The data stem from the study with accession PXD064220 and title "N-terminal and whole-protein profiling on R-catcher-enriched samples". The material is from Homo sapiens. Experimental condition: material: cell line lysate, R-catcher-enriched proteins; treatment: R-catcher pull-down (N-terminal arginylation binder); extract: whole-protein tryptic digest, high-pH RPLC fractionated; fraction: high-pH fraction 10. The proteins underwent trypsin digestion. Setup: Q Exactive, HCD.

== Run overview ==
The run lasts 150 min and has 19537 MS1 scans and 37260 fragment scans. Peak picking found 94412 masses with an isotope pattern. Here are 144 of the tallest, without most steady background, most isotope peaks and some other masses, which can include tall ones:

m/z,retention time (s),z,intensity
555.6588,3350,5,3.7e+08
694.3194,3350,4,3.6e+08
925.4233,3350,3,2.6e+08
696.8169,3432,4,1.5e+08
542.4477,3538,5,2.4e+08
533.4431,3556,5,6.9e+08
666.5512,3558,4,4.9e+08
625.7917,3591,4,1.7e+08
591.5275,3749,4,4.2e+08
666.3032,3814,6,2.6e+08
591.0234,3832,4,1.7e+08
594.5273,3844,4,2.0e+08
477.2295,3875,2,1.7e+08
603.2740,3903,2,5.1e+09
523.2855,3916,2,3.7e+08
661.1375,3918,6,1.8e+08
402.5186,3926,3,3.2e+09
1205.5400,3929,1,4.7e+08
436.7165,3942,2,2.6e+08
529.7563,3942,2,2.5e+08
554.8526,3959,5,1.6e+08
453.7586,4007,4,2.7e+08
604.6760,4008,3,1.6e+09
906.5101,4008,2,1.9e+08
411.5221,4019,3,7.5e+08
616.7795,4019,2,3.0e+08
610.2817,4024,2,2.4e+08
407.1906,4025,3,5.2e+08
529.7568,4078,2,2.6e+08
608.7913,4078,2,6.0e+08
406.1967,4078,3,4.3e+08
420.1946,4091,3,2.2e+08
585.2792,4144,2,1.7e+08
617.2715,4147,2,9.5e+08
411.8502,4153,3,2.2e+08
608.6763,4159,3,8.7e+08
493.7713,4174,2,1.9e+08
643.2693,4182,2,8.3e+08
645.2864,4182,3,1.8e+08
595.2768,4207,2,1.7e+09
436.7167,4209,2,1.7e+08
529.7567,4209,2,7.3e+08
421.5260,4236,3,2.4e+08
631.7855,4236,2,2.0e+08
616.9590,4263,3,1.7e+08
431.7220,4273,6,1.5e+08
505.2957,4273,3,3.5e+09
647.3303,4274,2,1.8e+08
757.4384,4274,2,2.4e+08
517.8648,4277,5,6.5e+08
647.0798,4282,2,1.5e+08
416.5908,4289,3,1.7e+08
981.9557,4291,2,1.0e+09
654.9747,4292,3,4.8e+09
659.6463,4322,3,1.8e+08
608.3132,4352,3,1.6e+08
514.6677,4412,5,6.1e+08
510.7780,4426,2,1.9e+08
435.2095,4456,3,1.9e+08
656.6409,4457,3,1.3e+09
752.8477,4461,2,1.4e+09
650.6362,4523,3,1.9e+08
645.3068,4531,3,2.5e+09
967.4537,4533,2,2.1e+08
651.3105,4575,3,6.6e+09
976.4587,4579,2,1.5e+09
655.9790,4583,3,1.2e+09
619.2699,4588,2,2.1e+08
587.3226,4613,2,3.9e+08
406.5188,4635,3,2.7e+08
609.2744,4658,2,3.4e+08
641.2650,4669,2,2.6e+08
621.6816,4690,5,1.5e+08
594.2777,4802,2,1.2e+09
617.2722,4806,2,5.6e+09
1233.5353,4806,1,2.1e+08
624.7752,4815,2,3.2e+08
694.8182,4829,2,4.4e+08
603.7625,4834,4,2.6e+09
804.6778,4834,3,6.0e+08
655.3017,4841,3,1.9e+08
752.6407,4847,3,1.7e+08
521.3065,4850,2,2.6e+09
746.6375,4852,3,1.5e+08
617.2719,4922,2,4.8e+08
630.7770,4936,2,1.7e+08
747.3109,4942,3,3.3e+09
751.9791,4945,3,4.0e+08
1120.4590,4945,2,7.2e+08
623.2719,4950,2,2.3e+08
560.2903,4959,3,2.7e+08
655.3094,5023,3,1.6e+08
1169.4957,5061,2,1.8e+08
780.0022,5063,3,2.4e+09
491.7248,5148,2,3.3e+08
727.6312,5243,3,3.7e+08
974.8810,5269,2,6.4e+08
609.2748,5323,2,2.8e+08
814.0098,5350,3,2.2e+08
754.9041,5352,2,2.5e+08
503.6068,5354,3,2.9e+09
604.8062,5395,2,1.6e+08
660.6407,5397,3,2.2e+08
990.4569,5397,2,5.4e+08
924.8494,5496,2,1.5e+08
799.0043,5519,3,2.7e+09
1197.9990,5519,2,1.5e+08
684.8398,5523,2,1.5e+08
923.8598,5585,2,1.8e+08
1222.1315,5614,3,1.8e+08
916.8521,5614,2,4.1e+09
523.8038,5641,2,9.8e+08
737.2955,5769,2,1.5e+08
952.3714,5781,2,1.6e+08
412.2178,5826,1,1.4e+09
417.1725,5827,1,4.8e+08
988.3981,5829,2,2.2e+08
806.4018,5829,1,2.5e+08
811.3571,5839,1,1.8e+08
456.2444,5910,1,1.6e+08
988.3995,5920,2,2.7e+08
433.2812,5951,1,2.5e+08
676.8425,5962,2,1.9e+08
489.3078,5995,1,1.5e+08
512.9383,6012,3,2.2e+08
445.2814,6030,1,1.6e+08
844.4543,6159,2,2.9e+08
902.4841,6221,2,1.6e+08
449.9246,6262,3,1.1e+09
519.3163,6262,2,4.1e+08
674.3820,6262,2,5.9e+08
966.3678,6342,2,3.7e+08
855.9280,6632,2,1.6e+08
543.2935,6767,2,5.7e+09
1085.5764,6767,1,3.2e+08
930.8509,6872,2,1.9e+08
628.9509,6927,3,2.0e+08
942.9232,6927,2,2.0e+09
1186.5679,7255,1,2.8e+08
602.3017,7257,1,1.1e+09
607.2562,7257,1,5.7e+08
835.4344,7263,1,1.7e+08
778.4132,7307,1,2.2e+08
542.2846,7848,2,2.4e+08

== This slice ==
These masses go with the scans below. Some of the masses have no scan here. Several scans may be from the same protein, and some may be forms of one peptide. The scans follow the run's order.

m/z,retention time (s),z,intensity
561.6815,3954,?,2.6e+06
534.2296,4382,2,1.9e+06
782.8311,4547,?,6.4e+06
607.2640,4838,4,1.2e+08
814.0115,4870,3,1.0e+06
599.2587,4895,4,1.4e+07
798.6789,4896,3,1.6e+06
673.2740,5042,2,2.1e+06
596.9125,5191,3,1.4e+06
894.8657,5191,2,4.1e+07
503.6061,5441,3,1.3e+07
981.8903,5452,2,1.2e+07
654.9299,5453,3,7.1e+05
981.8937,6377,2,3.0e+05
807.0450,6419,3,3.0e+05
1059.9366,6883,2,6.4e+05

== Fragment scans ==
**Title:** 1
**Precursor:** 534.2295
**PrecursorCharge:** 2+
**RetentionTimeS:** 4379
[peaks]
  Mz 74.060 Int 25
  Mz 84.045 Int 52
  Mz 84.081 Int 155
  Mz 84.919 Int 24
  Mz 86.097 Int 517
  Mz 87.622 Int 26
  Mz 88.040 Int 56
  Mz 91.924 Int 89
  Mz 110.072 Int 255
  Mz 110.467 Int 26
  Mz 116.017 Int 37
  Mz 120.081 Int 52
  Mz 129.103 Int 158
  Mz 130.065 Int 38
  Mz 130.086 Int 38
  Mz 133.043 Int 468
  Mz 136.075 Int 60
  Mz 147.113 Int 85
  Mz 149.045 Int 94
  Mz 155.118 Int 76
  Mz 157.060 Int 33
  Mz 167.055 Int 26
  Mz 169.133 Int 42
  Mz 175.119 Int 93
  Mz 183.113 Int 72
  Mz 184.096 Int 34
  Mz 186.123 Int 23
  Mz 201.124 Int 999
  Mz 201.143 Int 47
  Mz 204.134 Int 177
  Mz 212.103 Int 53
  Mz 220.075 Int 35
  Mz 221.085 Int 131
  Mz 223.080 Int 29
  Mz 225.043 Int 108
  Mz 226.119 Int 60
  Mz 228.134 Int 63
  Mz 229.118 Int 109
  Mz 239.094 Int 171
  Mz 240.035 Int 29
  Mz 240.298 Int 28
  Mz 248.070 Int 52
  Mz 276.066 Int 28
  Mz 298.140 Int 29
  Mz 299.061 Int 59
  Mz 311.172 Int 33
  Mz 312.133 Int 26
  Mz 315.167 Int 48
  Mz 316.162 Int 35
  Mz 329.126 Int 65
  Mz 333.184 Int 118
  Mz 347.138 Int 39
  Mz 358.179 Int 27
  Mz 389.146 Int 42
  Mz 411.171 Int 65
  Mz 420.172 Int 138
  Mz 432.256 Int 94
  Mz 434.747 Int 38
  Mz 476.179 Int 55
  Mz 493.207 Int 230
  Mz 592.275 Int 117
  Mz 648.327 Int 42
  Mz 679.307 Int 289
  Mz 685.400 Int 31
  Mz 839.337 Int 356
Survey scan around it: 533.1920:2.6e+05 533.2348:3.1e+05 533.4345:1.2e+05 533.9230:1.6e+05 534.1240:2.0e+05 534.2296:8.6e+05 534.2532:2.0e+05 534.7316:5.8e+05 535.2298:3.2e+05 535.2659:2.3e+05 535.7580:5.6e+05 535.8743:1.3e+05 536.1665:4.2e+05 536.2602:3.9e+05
Best candidate: DLC(cam)SVC(cam)EGK - 99%
Peak labels: 147.113 y1; 204.134 y2; 493.207 y4; 592.275 y5; 679.307 y6; 839.337 y7; 420.172 y7^2+; 229.118 b2; 389.146 b3; 476.179 b4; 129.103 y1-H2O; 130.086 y1-NH3; 186.123 y2-H2O; 315.167 y3-H2O; 411.171 y7-H2O^2+; 88.040 a1; 201.124 a2; 220.075 int. C(cam)S-CO; 248.070 int. C(cam)S; 329.126 int. C(cam)SV-H2O; 347.138 int. C(cam)SV; 84.045 imm. E-H2O; 84.081 imm. K-NH3; 86.097 imm. L/I; 133.043 imm. C(cam)

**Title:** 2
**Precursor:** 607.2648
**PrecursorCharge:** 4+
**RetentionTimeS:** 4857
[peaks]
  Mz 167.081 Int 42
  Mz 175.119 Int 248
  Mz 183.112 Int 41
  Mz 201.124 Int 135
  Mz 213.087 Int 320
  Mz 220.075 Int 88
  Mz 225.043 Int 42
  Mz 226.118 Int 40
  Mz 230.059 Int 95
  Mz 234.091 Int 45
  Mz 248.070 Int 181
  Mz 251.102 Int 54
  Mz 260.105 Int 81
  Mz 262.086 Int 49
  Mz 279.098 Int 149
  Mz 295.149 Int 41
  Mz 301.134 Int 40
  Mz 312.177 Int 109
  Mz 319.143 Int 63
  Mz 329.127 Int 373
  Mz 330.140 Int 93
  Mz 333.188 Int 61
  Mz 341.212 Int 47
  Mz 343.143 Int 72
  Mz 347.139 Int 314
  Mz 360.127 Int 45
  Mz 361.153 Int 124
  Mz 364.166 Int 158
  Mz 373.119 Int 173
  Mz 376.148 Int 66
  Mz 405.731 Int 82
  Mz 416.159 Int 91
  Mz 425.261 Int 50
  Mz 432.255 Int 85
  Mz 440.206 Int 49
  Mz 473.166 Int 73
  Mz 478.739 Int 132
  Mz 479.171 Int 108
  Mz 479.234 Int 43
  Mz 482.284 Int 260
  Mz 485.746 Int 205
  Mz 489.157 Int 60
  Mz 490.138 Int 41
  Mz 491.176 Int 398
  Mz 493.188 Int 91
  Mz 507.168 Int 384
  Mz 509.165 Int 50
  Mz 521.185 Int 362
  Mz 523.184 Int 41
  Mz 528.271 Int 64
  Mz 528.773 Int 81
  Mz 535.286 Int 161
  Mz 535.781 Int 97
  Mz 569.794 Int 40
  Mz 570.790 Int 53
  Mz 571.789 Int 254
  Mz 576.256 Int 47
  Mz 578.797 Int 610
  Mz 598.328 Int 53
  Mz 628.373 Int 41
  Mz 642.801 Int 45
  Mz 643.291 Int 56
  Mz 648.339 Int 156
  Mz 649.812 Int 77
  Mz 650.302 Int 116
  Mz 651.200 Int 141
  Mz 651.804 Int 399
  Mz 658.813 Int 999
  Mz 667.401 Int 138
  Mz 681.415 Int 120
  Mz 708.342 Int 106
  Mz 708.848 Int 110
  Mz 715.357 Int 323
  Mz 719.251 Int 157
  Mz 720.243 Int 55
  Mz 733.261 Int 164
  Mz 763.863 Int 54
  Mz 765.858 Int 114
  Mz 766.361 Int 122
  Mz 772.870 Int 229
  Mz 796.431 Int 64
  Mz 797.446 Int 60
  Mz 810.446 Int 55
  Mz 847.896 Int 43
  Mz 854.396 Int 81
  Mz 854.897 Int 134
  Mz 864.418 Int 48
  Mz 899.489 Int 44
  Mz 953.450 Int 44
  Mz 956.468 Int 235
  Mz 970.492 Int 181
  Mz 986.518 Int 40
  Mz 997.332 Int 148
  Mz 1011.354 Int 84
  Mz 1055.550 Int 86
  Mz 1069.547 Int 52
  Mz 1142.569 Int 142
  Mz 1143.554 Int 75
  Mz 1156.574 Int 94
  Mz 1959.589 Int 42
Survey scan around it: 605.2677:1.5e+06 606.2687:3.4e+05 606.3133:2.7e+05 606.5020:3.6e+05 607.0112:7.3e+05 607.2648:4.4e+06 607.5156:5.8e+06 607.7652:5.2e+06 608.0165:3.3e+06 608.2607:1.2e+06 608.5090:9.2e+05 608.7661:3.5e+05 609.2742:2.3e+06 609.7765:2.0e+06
Best candidate: C(cam)SVC(cam)PDYDLC(cam)SVC(cam)EGK(me)GLHR - 50%; alternatively C(cam)SVC(cam)PDYDLC(cam)SVC(cam)E(me)GKGLHR - 30%
Peak labels, assuming the first: 175.119 y1; 312.177 y2; 425.261 y3; 482.284 y4; 681.415 y6; 341.212 y6^2+; 810.446 y7; 405.731 y7^2+; 970.492 y8; 485.746 y8^2+; 1069.547 y9; 535.286 y9^2+; 1156.574 y10; 578.797 y10^2+; 658.813 y11^2+; 715.357 y12^2+; 772.870 y13^2+; 854.396 y14^2+; 248.070 b2; 347.139 b3; 507.168 b4; 719.251 b6; 997.332 b8; 295.149 y2-NH3; 953.450 y8-NH3; 569.794 y10-H2O^2+; 649.812 y11-H2O^2+; 650.302 y11-NH3^2+; 763.863 y13-H2O^2+; 230.059 b2-H2O; 329.127 b3-H2O; 489.157 b4-H2O; 220.075 a2; 319.143 a3; 479.171 a4; 213.087 int. PD; 251.102 int. DY-CO; 260.105 int. VC(cam); 279.098 int. DY; 343.143 int. LC(cam)S-H2O; 361.153 int. LC(cam)S; 373.119 int. C(cam)PD; 376.148 int. PDY; 491.176 int. PDYD; 854.897 y14^2+ 13C

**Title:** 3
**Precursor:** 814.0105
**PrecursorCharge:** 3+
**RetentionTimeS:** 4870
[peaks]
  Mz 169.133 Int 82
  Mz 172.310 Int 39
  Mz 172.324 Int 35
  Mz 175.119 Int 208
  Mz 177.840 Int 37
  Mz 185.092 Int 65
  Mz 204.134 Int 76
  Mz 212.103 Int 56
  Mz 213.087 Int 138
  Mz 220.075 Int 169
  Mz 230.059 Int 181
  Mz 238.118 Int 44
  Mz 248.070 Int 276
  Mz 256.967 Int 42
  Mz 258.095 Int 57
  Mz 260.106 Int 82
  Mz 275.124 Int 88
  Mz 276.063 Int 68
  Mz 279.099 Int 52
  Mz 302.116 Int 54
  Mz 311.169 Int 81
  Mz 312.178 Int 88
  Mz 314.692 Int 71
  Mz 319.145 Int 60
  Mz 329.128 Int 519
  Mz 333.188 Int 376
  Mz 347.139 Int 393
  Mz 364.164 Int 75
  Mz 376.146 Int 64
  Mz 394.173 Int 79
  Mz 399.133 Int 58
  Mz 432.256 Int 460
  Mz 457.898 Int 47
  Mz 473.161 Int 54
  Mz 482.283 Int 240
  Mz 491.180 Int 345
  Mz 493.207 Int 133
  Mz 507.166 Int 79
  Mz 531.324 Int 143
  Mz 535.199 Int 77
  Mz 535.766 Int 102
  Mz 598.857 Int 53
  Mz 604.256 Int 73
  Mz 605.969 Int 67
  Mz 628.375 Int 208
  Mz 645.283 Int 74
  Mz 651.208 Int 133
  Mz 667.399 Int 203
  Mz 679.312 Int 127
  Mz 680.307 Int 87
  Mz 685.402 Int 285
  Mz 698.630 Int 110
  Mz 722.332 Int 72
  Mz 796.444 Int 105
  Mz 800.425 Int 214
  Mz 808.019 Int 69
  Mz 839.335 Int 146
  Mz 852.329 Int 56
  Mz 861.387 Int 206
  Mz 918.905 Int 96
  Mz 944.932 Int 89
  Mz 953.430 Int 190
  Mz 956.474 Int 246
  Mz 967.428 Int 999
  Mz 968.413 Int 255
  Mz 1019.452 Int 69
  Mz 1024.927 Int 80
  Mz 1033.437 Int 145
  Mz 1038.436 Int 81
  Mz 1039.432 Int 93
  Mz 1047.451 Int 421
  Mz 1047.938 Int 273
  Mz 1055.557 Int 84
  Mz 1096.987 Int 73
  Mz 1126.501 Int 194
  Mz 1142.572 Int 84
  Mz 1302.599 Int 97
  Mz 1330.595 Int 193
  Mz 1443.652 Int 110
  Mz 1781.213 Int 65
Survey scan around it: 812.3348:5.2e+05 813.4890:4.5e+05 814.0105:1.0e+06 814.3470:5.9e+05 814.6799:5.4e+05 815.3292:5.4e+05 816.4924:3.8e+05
Best candidate: C(cam)SVC(cam)PDYDLC(cam)S(fo)VC(cam)EGKGLHR - 75%
Peak labels: 175.119 y1; 312.178 y2; 482.283 y4; 667.399 y6; 796.444 y7; 956.474 y8; 1330.595 y11; 861.387 y14^2+; 918.905 y15^2+; 967.428 y16^2+; 1047.451 y17^2+; 698.630 y17^3+; 1096.987 y18^2+; 248.070 b2; 347.139 b3; 507.166 b4; 1038.436 y17-H2O^2+; 230.059 b2-H2O; 329.128 b3-H2O; 220.075 a2; 319.145 a3; 185.092 int. PD-CO; 213.087 int. PD; 260.106 int. VC(cam); 276.063 int. C(cam)S(fo); 279.099 int. DY; 491.180 int. PDYD

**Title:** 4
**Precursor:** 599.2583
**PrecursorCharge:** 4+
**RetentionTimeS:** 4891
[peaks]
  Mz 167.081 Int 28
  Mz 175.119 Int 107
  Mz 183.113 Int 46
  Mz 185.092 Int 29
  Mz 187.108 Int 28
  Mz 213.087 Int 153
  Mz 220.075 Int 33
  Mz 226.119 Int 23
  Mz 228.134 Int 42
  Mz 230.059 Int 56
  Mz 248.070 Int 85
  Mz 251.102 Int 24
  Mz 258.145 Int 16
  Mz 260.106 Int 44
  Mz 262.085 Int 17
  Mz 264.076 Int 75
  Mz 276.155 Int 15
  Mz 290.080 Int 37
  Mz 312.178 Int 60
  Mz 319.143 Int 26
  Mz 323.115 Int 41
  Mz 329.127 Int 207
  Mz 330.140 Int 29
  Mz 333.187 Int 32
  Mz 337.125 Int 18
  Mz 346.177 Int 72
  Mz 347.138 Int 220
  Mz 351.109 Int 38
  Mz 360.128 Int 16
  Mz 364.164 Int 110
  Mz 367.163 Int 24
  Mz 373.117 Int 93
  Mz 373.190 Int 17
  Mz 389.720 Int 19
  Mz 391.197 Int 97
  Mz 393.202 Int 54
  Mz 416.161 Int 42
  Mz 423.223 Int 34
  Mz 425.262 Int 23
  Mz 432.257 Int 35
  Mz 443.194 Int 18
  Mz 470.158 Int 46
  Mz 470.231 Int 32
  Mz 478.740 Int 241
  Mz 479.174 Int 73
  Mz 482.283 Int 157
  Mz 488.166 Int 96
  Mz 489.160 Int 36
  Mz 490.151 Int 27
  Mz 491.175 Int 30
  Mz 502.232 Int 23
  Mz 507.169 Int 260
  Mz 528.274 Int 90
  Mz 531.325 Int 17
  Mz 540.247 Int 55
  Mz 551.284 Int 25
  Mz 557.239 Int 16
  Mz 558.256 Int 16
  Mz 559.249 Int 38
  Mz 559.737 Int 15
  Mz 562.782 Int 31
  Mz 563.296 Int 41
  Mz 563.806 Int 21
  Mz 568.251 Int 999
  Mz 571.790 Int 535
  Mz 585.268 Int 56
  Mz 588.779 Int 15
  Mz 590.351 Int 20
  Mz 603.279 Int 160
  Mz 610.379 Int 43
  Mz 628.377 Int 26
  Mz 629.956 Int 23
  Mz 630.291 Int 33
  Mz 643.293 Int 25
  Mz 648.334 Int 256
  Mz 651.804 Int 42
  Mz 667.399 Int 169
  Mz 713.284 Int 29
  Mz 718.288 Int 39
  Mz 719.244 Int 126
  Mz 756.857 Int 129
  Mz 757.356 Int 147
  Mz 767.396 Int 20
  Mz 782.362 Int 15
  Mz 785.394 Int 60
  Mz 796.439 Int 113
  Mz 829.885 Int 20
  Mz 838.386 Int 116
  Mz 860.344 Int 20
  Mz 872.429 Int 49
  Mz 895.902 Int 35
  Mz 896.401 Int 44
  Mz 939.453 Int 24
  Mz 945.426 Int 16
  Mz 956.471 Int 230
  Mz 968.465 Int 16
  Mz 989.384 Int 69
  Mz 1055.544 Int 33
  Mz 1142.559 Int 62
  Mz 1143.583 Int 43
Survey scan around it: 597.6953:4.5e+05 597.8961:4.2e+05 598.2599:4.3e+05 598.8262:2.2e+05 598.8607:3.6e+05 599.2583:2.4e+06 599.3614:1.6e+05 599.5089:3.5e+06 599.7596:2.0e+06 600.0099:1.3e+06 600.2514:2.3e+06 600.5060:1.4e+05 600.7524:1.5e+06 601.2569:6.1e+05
Best candidate: C(cam)SVC(cam)PDYD(-h2o)LC(cam)SVC(cam)EGKGLHR - 85%
Peak labels: 175.119 y1; 312.178 y2; 425.262 y3; 482.283 y4; 610.379 y5; 667.399 y6; 796.439 y7; 956.471 y8; 478.740 y8^2+; 1055.544 y9; 528.274 y9^2+; 571.790 y10^2+; 651.804 y11^2+; 756.857 y13^2+; 838.386 y14^2+; 895.902 y15^2+; 629.956 y16^3+; 559.249 y19^4+; 248.070 b2; 347.138 b3; 507.169 b4; 719.244 b6; 389.720 y7-H2O^2+; 939.453 y8-NH3; 470.231 y8-NH3^2+; 562.782 y10-H2O^2+; 643.293 y11-NH3^2+; 230.059 b2-H2O; 329.127 b3-H2O; 489.160 b4-H2O; 220.075 a2; 319.143 a3; 479.174 a4; 185.092 int. PD-CO; 187.108 int. SV; 213.087 int. PD; 260.106 int. VC(cam); 262.085 int. C(cam)E-CO; 290.080 int. C(cam)E; 373.117 int. C(cam)PD; 630.291 y16^3+ 13C; 757.356 y13^2+ 13C; 896.401 y15^2+ 13C

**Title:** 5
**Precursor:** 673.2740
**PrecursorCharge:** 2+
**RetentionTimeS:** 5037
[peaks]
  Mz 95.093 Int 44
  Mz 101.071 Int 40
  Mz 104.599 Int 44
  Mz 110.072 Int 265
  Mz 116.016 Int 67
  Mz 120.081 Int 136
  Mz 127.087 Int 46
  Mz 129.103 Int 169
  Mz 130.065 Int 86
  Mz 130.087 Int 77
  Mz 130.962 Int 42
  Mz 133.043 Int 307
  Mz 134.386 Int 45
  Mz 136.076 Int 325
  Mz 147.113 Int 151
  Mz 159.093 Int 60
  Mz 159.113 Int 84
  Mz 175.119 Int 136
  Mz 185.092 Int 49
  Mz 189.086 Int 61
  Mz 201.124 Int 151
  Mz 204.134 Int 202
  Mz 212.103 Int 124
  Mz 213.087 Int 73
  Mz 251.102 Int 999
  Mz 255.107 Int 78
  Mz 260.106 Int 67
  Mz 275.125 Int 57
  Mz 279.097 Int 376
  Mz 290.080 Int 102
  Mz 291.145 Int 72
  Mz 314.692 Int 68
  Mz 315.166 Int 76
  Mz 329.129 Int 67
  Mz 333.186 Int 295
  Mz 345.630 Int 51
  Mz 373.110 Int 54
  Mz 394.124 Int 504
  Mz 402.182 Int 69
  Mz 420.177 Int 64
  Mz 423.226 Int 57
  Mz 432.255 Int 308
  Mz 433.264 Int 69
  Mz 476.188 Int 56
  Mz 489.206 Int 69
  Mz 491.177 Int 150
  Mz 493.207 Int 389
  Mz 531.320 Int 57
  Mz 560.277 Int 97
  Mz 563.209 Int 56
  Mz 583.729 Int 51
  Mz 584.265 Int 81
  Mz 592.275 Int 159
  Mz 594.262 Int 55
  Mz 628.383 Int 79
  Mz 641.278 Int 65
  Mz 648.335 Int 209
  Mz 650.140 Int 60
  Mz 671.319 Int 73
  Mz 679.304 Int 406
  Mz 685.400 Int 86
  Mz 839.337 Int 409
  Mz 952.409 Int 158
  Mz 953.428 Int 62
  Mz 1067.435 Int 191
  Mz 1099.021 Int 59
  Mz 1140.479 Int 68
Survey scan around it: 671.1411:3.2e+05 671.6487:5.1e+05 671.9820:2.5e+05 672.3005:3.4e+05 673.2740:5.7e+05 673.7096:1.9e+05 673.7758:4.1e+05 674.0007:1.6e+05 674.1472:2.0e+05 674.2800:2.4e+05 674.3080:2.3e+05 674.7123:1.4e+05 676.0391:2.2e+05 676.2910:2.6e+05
Compared with scan 1, the neutral mass is about 278.09 Da heavier. Shared peaks include that scan's y1, y2, y4, y5, y6, y7 and y7^2+.
Best candidate: DYDLC(cam)SVC(cam)EGK - 99%
Peak labels: 147.113 y1; 204.134 y2; 493.207 y4; 592.275 y5; 679.304 y6; 839.337 y7; 420.177 y7^2+; 952.409 y8; 1067.435 y9; 279.097 b2; 394.124 b3; 129.103 y1-H2O; 130.087 y1-NH3; 315.166 y3-H2O; 251.102 a2; 260.106 int. VC(cam); 290.080 int. C(cam)E; 133.043 imm. C(cam); 136.076 imm. Y

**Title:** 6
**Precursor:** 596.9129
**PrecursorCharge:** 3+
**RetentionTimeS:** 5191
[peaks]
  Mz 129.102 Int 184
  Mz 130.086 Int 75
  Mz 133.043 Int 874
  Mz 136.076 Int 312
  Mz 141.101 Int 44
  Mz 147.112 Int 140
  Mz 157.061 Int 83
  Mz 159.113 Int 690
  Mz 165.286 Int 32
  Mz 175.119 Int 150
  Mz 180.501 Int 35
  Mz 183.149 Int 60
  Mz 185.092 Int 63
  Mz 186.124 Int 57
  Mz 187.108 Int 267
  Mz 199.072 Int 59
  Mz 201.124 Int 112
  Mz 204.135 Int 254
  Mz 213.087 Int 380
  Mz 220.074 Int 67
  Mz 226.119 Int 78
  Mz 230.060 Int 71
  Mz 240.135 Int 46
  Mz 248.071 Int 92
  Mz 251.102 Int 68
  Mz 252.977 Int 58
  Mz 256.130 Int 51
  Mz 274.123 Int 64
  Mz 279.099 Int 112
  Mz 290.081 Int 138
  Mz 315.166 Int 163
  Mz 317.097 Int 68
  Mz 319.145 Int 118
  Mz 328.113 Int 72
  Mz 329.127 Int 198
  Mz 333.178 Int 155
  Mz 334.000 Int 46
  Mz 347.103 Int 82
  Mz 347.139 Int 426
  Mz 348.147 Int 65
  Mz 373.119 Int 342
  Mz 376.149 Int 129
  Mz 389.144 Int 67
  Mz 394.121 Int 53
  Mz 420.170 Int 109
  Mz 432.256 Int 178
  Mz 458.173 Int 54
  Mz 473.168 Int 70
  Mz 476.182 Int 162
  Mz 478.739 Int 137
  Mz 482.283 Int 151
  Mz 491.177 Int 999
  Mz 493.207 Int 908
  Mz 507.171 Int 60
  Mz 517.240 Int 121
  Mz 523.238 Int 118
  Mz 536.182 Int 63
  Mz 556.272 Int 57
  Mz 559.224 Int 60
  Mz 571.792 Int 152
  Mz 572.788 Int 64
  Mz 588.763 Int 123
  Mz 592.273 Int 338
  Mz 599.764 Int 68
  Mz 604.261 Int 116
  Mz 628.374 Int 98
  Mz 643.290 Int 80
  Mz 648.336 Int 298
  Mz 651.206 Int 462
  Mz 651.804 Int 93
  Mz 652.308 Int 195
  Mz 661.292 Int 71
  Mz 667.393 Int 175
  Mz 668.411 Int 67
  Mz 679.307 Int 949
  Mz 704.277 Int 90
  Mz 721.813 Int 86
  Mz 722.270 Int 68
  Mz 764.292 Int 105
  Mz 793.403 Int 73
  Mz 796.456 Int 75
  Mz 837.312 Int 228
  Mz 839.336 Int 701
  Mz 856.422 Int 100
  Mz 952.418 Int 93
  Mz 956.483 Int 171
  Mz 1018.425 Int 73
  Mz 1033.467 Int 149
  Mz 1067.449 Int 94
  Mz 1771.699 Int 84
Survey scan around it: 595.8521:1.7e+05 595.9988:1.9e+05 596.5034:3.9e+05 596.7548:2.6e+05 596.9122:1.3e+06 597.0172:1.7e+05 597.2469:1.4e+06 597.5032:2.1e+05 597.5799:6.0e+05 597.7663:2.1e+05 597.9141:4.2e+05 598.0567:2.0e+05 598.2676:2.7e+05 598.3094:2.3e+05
Compared with scan 5, the neutral mass is about 443.18 Da heavier. Shared peaks include that scan's y2, y4, y5, y6, y7, y7^2+, y8 and y9. Moved by the same mass: scan 5's b2 to 722.270 (b6 here), b3 to 837.312 (b7 here).
Best candidate: SVC(cam)PDYDLC(cam)SVC(cam)EGK - 99%
Peak labels: 147.112 y1; 204.135 y2; 333.178 y3; 493.207 y4; 592.273 y5; 679.307 y6; 839.336 y7; 420.170 y7^2+; 952.418 y8; 1067.449 y9; 721.813 y12^2+; 187.108 b2; 347.139 b3; 559.224 b5; 722.270 b6; 837.312 b7; 129.102 y1-H2O; 130.086 y1-NH3; 186.124 y2-H2O; 315.166 y3-H2O; 476.182 y4-NH3; 661.292 y6-H2O; 329.127 b3-H2O; 704.277 b6-H2O; 159.113 a2; 319.145 a3; 185.092 int. PD-CO; 213.087 int. PD; 220.074 int. C(cam)S-CO; 230.060 int. C(cam)S-H2O; 248.071 int. C(cam)S; 251.102 int. DY-CO; 274.123 int. LC(cam); 279.099 int. DY; 290.081 int. C(cam)E; 347.103 int. C(cam)EG; 373.119 int. C(cam)PD; 376.149 int. PDY; 491.177 int. PDYD; 507.171 int. C(cam)SVC(cam); 536.182 int. C(cam)PDY; 604.261 int. PDYDL; 764.292 int. PDYDLC(cam); 133.043 imm. C(cam); 136.076 imm. Y

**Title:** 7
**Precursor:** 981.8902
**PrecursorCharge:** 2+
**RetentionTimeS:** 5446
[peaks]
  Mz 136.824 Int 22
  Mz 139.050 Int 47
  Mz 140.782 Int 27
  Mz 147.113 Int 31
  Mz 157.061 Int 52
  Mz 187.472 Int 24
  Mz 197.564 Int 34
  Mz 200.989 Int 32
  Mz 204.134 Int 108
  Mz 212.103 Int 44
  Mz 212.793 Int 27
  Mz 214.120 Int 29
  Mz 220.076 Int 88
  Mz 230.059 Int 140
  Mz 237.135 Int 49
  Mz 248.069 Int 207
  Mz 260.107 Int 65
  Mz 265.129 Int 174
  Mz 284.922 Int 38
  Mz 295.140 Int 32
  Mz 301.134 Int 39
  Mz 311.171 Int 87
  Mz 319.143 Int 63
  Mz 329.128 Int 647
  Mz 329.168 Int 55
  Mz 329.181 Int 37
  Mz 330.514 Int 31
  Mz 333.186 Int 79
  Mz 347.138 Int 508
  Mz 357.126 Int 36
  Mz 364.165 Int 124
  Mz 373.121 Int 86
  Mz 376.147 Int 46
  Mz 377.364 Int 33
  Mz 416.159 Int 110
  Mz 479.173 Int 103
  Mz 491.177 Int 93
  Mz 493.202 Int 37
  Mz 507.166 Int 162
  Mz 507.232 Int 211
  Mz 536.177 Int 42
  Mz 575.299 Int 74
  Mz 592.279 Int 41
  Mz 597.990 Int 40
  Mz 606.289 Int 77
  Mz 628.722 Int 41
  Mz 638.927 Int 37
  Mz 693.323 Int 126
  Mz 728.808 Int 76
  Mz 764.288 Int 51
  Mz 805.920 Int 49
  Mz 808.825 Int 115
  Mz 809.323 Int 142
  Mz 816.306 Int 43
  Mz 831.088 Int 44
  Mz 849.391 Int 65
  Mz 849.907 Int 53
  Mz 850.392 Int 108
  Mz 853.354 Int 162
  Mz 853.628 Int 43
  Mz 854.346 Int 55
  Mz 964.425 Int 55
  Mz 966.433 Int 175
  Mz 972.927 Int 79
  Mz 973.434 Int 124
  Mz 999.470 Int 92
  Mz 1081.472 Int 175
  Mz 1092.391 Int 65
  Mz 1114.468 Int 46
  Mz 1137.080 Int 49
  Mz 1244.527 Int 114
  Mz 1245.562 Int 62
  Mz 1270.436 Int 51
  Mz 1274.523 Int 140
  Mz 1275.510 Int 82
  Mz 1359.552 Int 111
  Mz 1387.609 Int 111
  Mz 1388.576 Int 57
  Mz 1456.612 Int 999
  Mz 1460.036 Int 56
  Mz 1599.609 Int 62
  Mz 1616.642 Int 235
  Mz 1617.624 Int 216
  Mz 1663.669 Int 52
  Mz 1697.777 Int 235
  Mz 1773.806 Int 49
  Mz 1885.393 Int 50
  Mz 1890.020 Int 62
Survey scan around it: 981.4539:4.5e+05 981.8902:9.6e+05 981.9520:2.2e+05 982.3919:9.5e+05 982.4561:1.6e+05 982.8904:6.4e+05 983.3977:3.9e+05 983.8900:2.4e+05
Compared with scan 6, the neutral mass is about 174.05 Da heavier. The peaks in common include scan 6's y1 and y2. Shifted by that mass, divided by the ion's charge: scan 6's y6 to 853.354 (y7 here), y12^2+ to 808.825 (y13^2+ here).
Best candidate: C(cam)SVC(cam)PDYDLC(cam)SVC(cam)E(me)GK - 90%
Peak labels: 147.113 y1; 204.134 y2; 606.289 y5; 693.323 y6; 853.354 y7; 966.433 y8; 1081.472 y9; 1244.527 y10; 1359.552 y11; 1456.612 y12; 728.808 y12^2+; 1616.642 y13; 808.825 y13^2+; 248.069 b2; 347.138 b3; 507.166 b4; 1270.436 b10; 329.181 y3-H2O; 1599.609 y13-NH3; 230.059 b2-H2O; 329.128 b3-H2O; 220.076 a2; 319.143 a3; 479.173 a4; 260.107 int. VC(cam); 376.147 int. PDY; 491.177 int. PDYD; 536.177 int. C(cam)PDY; 764.288 int. PDYDLC(cam); 809.323 y13^2+ 13C

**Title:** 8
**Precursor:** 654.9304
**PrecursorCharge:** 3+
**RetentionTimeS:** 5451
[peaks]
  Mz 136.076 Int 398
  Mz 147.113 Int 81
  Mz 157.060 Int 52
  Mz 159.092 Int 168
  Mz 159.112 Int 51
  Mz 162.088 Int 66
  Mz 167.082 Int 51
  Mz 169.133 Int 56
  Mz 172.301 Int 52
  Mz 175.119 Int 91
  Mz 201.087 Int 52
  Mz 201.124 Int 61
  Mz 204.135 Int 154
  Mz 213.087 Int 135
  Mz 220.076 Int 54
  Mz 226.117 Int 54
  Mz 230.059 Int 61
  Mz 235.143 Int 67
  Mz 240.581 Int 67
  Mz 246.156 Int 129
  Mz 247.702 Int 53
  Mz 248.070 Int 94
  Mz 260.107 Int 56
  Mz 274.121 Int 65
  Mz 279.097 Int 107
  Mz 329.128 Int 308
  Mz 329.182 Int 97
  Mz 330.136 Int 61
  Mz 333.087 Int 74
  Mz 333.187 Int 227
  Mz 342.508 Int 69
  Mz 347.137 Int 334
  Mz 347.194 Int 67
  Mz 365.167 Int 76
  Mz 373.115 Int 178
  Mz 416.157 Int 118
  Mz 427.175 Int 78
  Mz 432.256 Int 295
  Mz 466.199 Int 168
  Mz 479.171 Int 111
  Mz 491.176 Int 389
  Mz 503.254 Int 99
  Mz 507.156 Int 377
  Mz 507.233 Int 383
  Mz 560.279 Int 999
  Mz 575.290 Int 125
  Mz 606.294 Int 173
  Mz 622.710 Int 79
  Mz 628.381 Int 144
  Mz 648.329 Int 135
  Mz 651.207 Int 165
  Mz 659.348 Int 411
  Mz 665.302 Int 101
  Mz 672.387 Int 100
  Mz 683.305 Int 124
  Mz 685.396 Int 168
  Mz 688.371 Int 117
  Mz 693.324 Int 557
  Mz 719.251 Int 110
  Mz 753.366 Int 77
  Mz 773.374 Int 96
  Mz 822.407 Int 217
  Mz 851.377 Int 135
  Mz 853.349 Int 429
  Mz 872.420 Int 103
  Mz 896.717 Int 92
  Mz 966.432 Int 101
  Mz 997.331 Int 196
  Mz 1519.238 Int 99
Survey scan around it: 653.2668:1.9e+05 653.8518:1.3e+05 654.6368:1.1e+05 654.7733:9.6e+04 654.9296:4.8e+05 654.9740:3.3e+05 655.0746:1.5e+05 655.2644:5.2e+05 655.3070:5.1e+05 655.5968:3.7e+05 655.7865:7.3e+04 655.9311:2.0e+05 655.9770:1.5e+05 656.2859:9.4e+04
The same neutral mass as scan 7, in a different charge state and at about the same time. Shared peaks include scan 7's b2, b3, y1, y2, y5, y6, y7 and y8.
Best candidate: C(cam)SVC(cam)PDYDLC(cam)SVC(cam)E(me)GK - 90%
Peak labels: 147.113 y1; 204.135 y2; 347.194 y3; 606.294 y5; 693.324 y6; 853.349 y7; 427.175 y7^2+; 966.432 y8; 248.070 b2; 347.137 b3; 719.251 b6; 997.331 b8; 329.182 y3-H2O; 230.059 b2-H2O; 329.128 b3-H2O; 220.076 a2; 373.115 int. C(cam)PD; 491.176 int. PDYD; 136.076 imm. Y

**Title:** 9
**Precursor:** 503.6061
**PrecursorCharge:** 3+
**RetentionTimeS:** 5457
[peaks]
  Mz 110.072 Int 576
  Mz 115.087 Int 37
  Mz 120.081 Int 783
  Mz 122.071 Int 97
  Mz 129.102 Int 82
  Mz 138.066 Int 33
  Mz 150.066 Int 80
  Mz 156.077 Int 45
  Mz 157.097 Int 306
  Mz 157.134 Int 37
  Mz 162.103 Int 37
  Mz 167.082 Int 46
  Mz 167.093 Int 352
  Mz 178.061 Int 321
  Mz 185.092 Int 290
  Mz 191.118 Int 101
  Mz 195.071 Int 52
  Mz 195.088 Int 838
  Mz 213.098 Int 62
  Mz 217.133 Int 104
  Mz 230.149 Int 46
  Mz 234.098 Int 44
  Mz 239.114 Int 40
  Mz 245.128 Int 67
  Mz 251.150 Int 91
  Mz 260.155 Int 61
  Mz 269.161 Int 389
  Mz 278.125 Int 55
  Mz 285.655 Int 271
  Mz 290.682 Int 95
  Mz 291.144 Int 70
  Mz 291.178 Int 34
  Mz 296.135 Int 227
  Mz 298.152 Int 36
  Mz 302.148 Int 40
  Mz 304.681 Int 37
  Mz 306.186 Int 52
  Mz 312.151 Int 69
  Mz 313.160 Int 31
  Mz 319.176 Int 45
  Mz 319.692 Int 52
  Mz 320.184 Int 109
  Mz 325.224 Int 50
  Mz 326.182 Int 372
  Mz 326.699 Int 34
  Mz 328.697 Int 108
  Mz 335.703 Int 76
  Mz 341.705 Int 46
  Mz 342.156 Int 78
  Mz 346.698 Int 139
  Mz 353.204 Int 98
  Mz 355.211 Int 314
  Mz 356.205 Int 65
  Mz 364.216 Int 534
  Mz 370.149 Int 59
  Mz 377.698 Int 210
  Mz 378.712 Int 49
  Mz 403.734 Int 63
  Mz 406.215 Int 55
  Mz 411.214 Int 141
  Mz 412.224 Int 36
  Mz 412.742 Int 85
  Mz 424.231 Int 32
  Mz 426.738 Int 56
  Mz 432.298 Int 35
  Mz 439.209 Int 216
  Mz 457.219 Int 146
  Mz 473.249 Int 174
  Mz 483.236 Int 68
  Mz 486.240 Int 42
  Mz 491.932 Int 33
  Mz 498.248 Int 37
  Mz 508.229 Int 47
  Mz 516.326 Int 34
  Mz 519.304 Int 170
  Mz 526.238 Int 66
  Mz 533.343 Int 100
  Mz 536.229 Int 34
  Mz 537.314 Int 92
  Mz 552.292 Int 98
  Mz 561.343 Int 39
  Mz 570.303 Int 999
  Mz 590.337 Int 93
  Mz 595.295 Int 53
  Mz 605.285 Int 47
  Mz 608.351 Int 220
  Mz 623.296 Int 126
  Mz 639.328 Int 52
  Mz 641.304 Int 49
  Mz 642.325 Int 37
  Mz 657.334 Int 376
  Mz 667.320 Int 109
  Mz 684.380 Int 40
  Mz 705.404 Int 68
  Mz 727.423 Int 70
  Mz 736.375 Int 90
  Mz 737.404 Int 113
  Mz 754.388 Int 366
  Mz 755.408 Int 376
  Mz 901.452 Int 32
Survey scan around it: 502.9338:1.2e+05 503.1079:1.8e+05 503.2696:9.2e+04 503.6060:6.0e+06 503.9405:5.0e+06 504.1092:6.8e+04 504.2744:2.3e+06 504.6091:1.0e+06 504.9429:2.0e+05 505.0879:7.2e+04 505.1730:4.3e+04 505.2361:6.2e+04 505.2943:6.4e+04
Best candidate: GHTKLAFPSPFGHL - 99%
Peak labels: 269.161 y2; 326.182 y3; 473.249 y4; 570.303 y5; 285.655 y5^2+; 657.334 y6; 754.388 y7; 377.698 y7^2+; 901.452 y8; 195.088 b2; 296.135 b3; 424.231 b4; 537.314 b5; 608.351 b6; 304.681 b6^2+; 426.738 b8^2+; 251.150 y2-H2O; 639.328 y6-H2O; 736.375 y7-H2O; 278.125 b3-H2O; 406.215 b4-H2O; 519.304 b5-H2O; 260.155 b5-H2O^2+; 590.337 b6-H2O; 737.404 b7-H2O; 167.093 a2; 157.097 int. PS-CO; 167.082 int. PS-H2O; 185.092 int. PS; 217.133 int. FP-CO; 230.149 int. TK; 239.114 int. HT; 245.128 int. FP; 302.148 int. PFG; 342.156 int. FGH; 439.209 int. PFGH; 623.296 int. PSPFGH; 110.072 imm. H; 120.081 imm. F

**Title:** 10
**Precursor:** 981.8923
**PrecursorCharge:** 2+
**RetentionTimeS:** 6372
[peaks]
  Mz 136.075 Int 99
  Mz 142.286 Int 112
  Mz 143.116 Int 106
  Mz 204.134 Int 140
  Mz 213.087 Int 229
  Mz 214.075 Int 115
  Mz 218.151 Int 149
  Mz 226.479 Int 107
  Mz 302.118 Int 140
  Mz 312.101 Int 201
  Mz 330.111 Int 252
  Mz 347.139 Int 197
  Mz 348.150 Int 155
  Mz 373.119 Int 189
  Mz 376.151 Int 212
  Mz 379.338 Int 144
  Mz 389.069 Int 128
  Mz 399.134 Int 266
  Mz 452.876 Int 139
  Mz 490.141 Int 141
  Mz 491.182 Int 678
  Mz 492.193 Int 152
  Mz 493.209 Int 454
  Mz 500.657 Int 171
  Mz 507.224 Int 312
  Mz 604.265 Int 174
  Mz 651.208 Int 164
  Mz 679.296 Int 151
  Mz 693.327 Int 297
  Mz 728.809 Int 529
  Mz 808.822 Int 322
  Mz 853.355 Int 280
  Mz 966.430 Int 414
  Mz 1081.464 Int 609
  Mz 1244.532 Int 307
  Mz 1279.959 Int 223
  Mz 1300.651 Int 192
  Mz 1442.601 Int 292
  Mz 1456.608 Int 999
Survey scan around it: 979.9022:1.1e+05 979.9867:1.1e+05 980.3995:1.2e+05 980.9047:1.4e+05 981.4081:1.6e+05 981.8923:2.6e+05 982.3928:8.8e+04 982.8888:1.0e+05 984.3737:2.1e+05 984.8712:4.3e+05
Same neutral mass as scan 8, in a different charge state, but 15 min later. Recurring here: scan 8's b3, y2, y6, y7 and y8.
Best candidate: C(cam)SVC(cam)PDYDLC(cam)SVC(cam)E(me)GK - 75%; alternatively C(cam)SVC(cam)PDYDLC(cam)SVC(cam)EGK(me) - 5%
Peak labels, assuming the first: 204.134 y2; 507.224 y4; 693.327 y6; 853.355 y7; 966.430 y8; 1081.464 y9; 1244.532 y10; 1456.608 y12; 728.809 y12^2+; 808.822 y13^2+; 347.139 b3; 213.087 int. PD; 373.119 int. C(cam)PD; 376.151 int. PDY; 604.265 int. PDYDL; 136.075 imm. Y

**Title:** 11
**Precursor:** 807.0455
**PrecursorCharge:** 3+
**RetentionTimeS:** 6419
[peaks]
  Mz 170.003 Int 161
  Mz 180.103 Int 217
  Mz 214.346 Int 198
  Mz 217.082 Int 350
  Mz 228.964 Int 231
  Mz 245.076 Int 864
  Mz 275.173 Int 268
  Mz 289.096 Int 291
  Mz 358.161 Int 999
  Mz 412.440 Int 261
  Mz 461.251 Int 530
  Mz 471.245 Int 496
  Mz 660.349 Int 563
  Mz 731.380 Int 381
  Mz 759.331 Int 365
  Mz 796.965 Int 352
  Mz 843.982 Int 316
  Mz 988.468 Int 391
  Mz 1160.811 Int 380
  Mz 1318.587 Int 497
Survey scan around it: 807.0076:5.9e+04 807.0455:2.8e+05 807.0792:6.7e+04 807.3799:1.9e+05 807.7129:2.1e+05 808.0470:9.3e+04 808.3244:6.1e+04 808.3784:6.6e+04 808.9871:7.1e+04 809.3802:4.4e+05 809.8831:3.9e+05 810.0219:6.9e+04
Best candidate: DELLC(cam)QLTQSNEEQAAQWQK - 99%
Peak labels: 275.173 y2; 461.251 y3; 660.349 y5; 731.380 y6; 988.468 y8; 1318.587 y11; 245.076 b2; 358.161 b3; 471.245 b4; 759.331 b6; 217.082 a2; 289.096 int. C(cam)Q

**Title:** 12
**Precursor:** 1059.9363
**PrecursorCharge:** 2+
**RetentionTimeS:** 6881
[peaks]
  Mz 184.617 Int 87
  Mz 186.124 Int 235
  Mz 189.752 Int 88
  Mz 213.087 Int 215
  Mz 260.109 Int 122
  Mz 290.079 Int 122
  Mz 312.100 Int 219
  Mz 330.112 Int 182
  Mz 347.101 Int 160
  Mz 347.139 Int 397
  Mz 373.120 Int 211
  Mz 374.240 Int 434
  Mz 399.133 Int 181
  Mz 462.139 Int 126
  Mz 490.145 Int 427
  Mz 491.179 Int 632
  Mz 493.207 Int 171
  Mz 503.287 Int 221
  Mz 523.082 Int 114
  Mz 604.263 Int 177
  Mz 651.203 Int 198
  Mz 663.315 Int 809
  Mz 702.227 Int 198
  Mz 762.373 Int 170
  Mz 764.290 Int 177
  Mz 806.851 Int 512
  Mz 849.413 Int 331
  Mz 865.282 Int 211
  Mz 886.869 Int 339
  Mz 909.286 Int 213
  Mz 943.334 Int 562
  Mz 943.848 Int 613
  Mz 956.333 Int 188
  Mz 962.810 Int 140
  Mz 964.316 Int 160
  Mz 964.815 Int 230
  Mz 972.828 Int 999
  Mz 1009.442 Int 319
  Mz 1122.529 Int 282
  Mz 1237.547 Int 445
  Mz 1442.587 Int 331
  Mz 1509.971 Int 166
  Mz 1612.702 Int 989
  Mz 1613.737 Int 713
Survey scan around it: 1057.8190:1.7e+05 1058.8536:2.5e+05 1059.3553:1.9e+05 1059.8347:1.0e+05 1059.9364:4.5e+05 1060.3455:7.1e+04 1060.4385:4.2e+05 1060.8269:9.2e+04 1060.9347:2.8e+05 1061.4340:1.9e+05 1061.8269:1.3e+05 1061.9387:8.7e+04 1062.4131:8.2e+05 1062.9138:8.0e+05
Relative to scan 6, the neutral mass is about 330.14 Da heavier. Shifted by that mass, divided by the ion's charge: scan 6's y3 to 663.315 (y6 here), y6 to 1009.442 (y9 here), y12^2+ to 886.869 (y15^2+ here).
Best candidate: C(cam)SVC(cam)PDYDLC(cam)SVC(cam)EGKGL - 99%
Peak labels: 374.240 y4; 503.287 y5; 663.315 y6; 762.373 y7; 849.413 y8; 1009.442 y9; 1122.529 y10; 1237.547 y11; 1612.702 y14; 806.851 y14^2+; 886.869 y15^2+; 347.139 b3; 347.101 int. C(cam)EG; 373.120 int. C(cam)PD; 491.179 int. PDYD; 604.263 int. PDYDL; 764.290 int. PDYDLC(cam)

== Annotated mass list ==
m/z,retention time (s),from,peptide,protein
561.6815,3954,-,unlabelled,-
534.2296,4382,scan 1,DLC(cam)SVC(cam)EGK,SQSTM1
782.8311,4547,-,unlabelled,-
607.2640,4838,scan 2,C(cam)SVC(cam)PDYDLC(cam)SVC(cam)EGK(me)GLHR (site uncertain),SQSTM1
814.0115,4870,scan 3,C(cam)SVC(cam)PDYDLC(cam)S(fo)VC(cam)EGKGLHR (uncertain),"SQSTM1, if the peptide is right"
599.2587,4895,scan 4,C(cam)SVC(cam)PDYD(-h2o)LC(cam)SVC(cam)EGKGLHR,SQSTM1
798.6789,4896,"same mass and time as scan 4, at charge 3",C(cam)SVC(cam)PDYD(-h2o)LC(cam)SVC(cam)EGKGLHR,SQSTM1
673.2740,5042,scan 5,DYDLC(cam)SVC(cam)EGK,SQSTM1
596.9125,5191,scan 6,SVC(cam)PDYDLC(cam)SVC(cam)EGK,SQSTM1
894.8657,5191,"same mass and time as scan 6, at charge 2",SVC(cam)PDYDLC(cam)SVC(cam)EGK,SQSTM1
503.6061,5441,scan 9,GHTKLAFPSPFGHL,SQSTM1
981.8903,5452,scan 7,C(cam)SVC(cam)PDYDLC(cam)SVC(cam)E(me)GK,SQSTM1
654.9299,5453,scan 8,C(cam)SVC(cam)PDYDLC(cam)SVC(cam)E(me)GK,SQSTM1
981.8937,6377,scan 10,C(cam)SVC(cam)PDYDLC(cam)SVC(cam)E(me)GK (uncertain),"SQSTM1, if the peptide is right"
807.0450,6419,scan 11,DELLC(cam)QLTQSNEEQAAQWQK,SPAG5
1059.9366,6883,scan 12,C(cam)SVC(cam)PDYDLC(cam)SVC(cam)EGKGL,SQSTM1

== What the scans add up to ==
- Scans 1, 2, 4, 5, 6, 7, 8, 9 and 12: 7 peptides of Sequestosome-1 (SQSTM1, Q13501). These scans cover residues 142-175 of its 440 residues. Scans 3 and 10 may belong here too.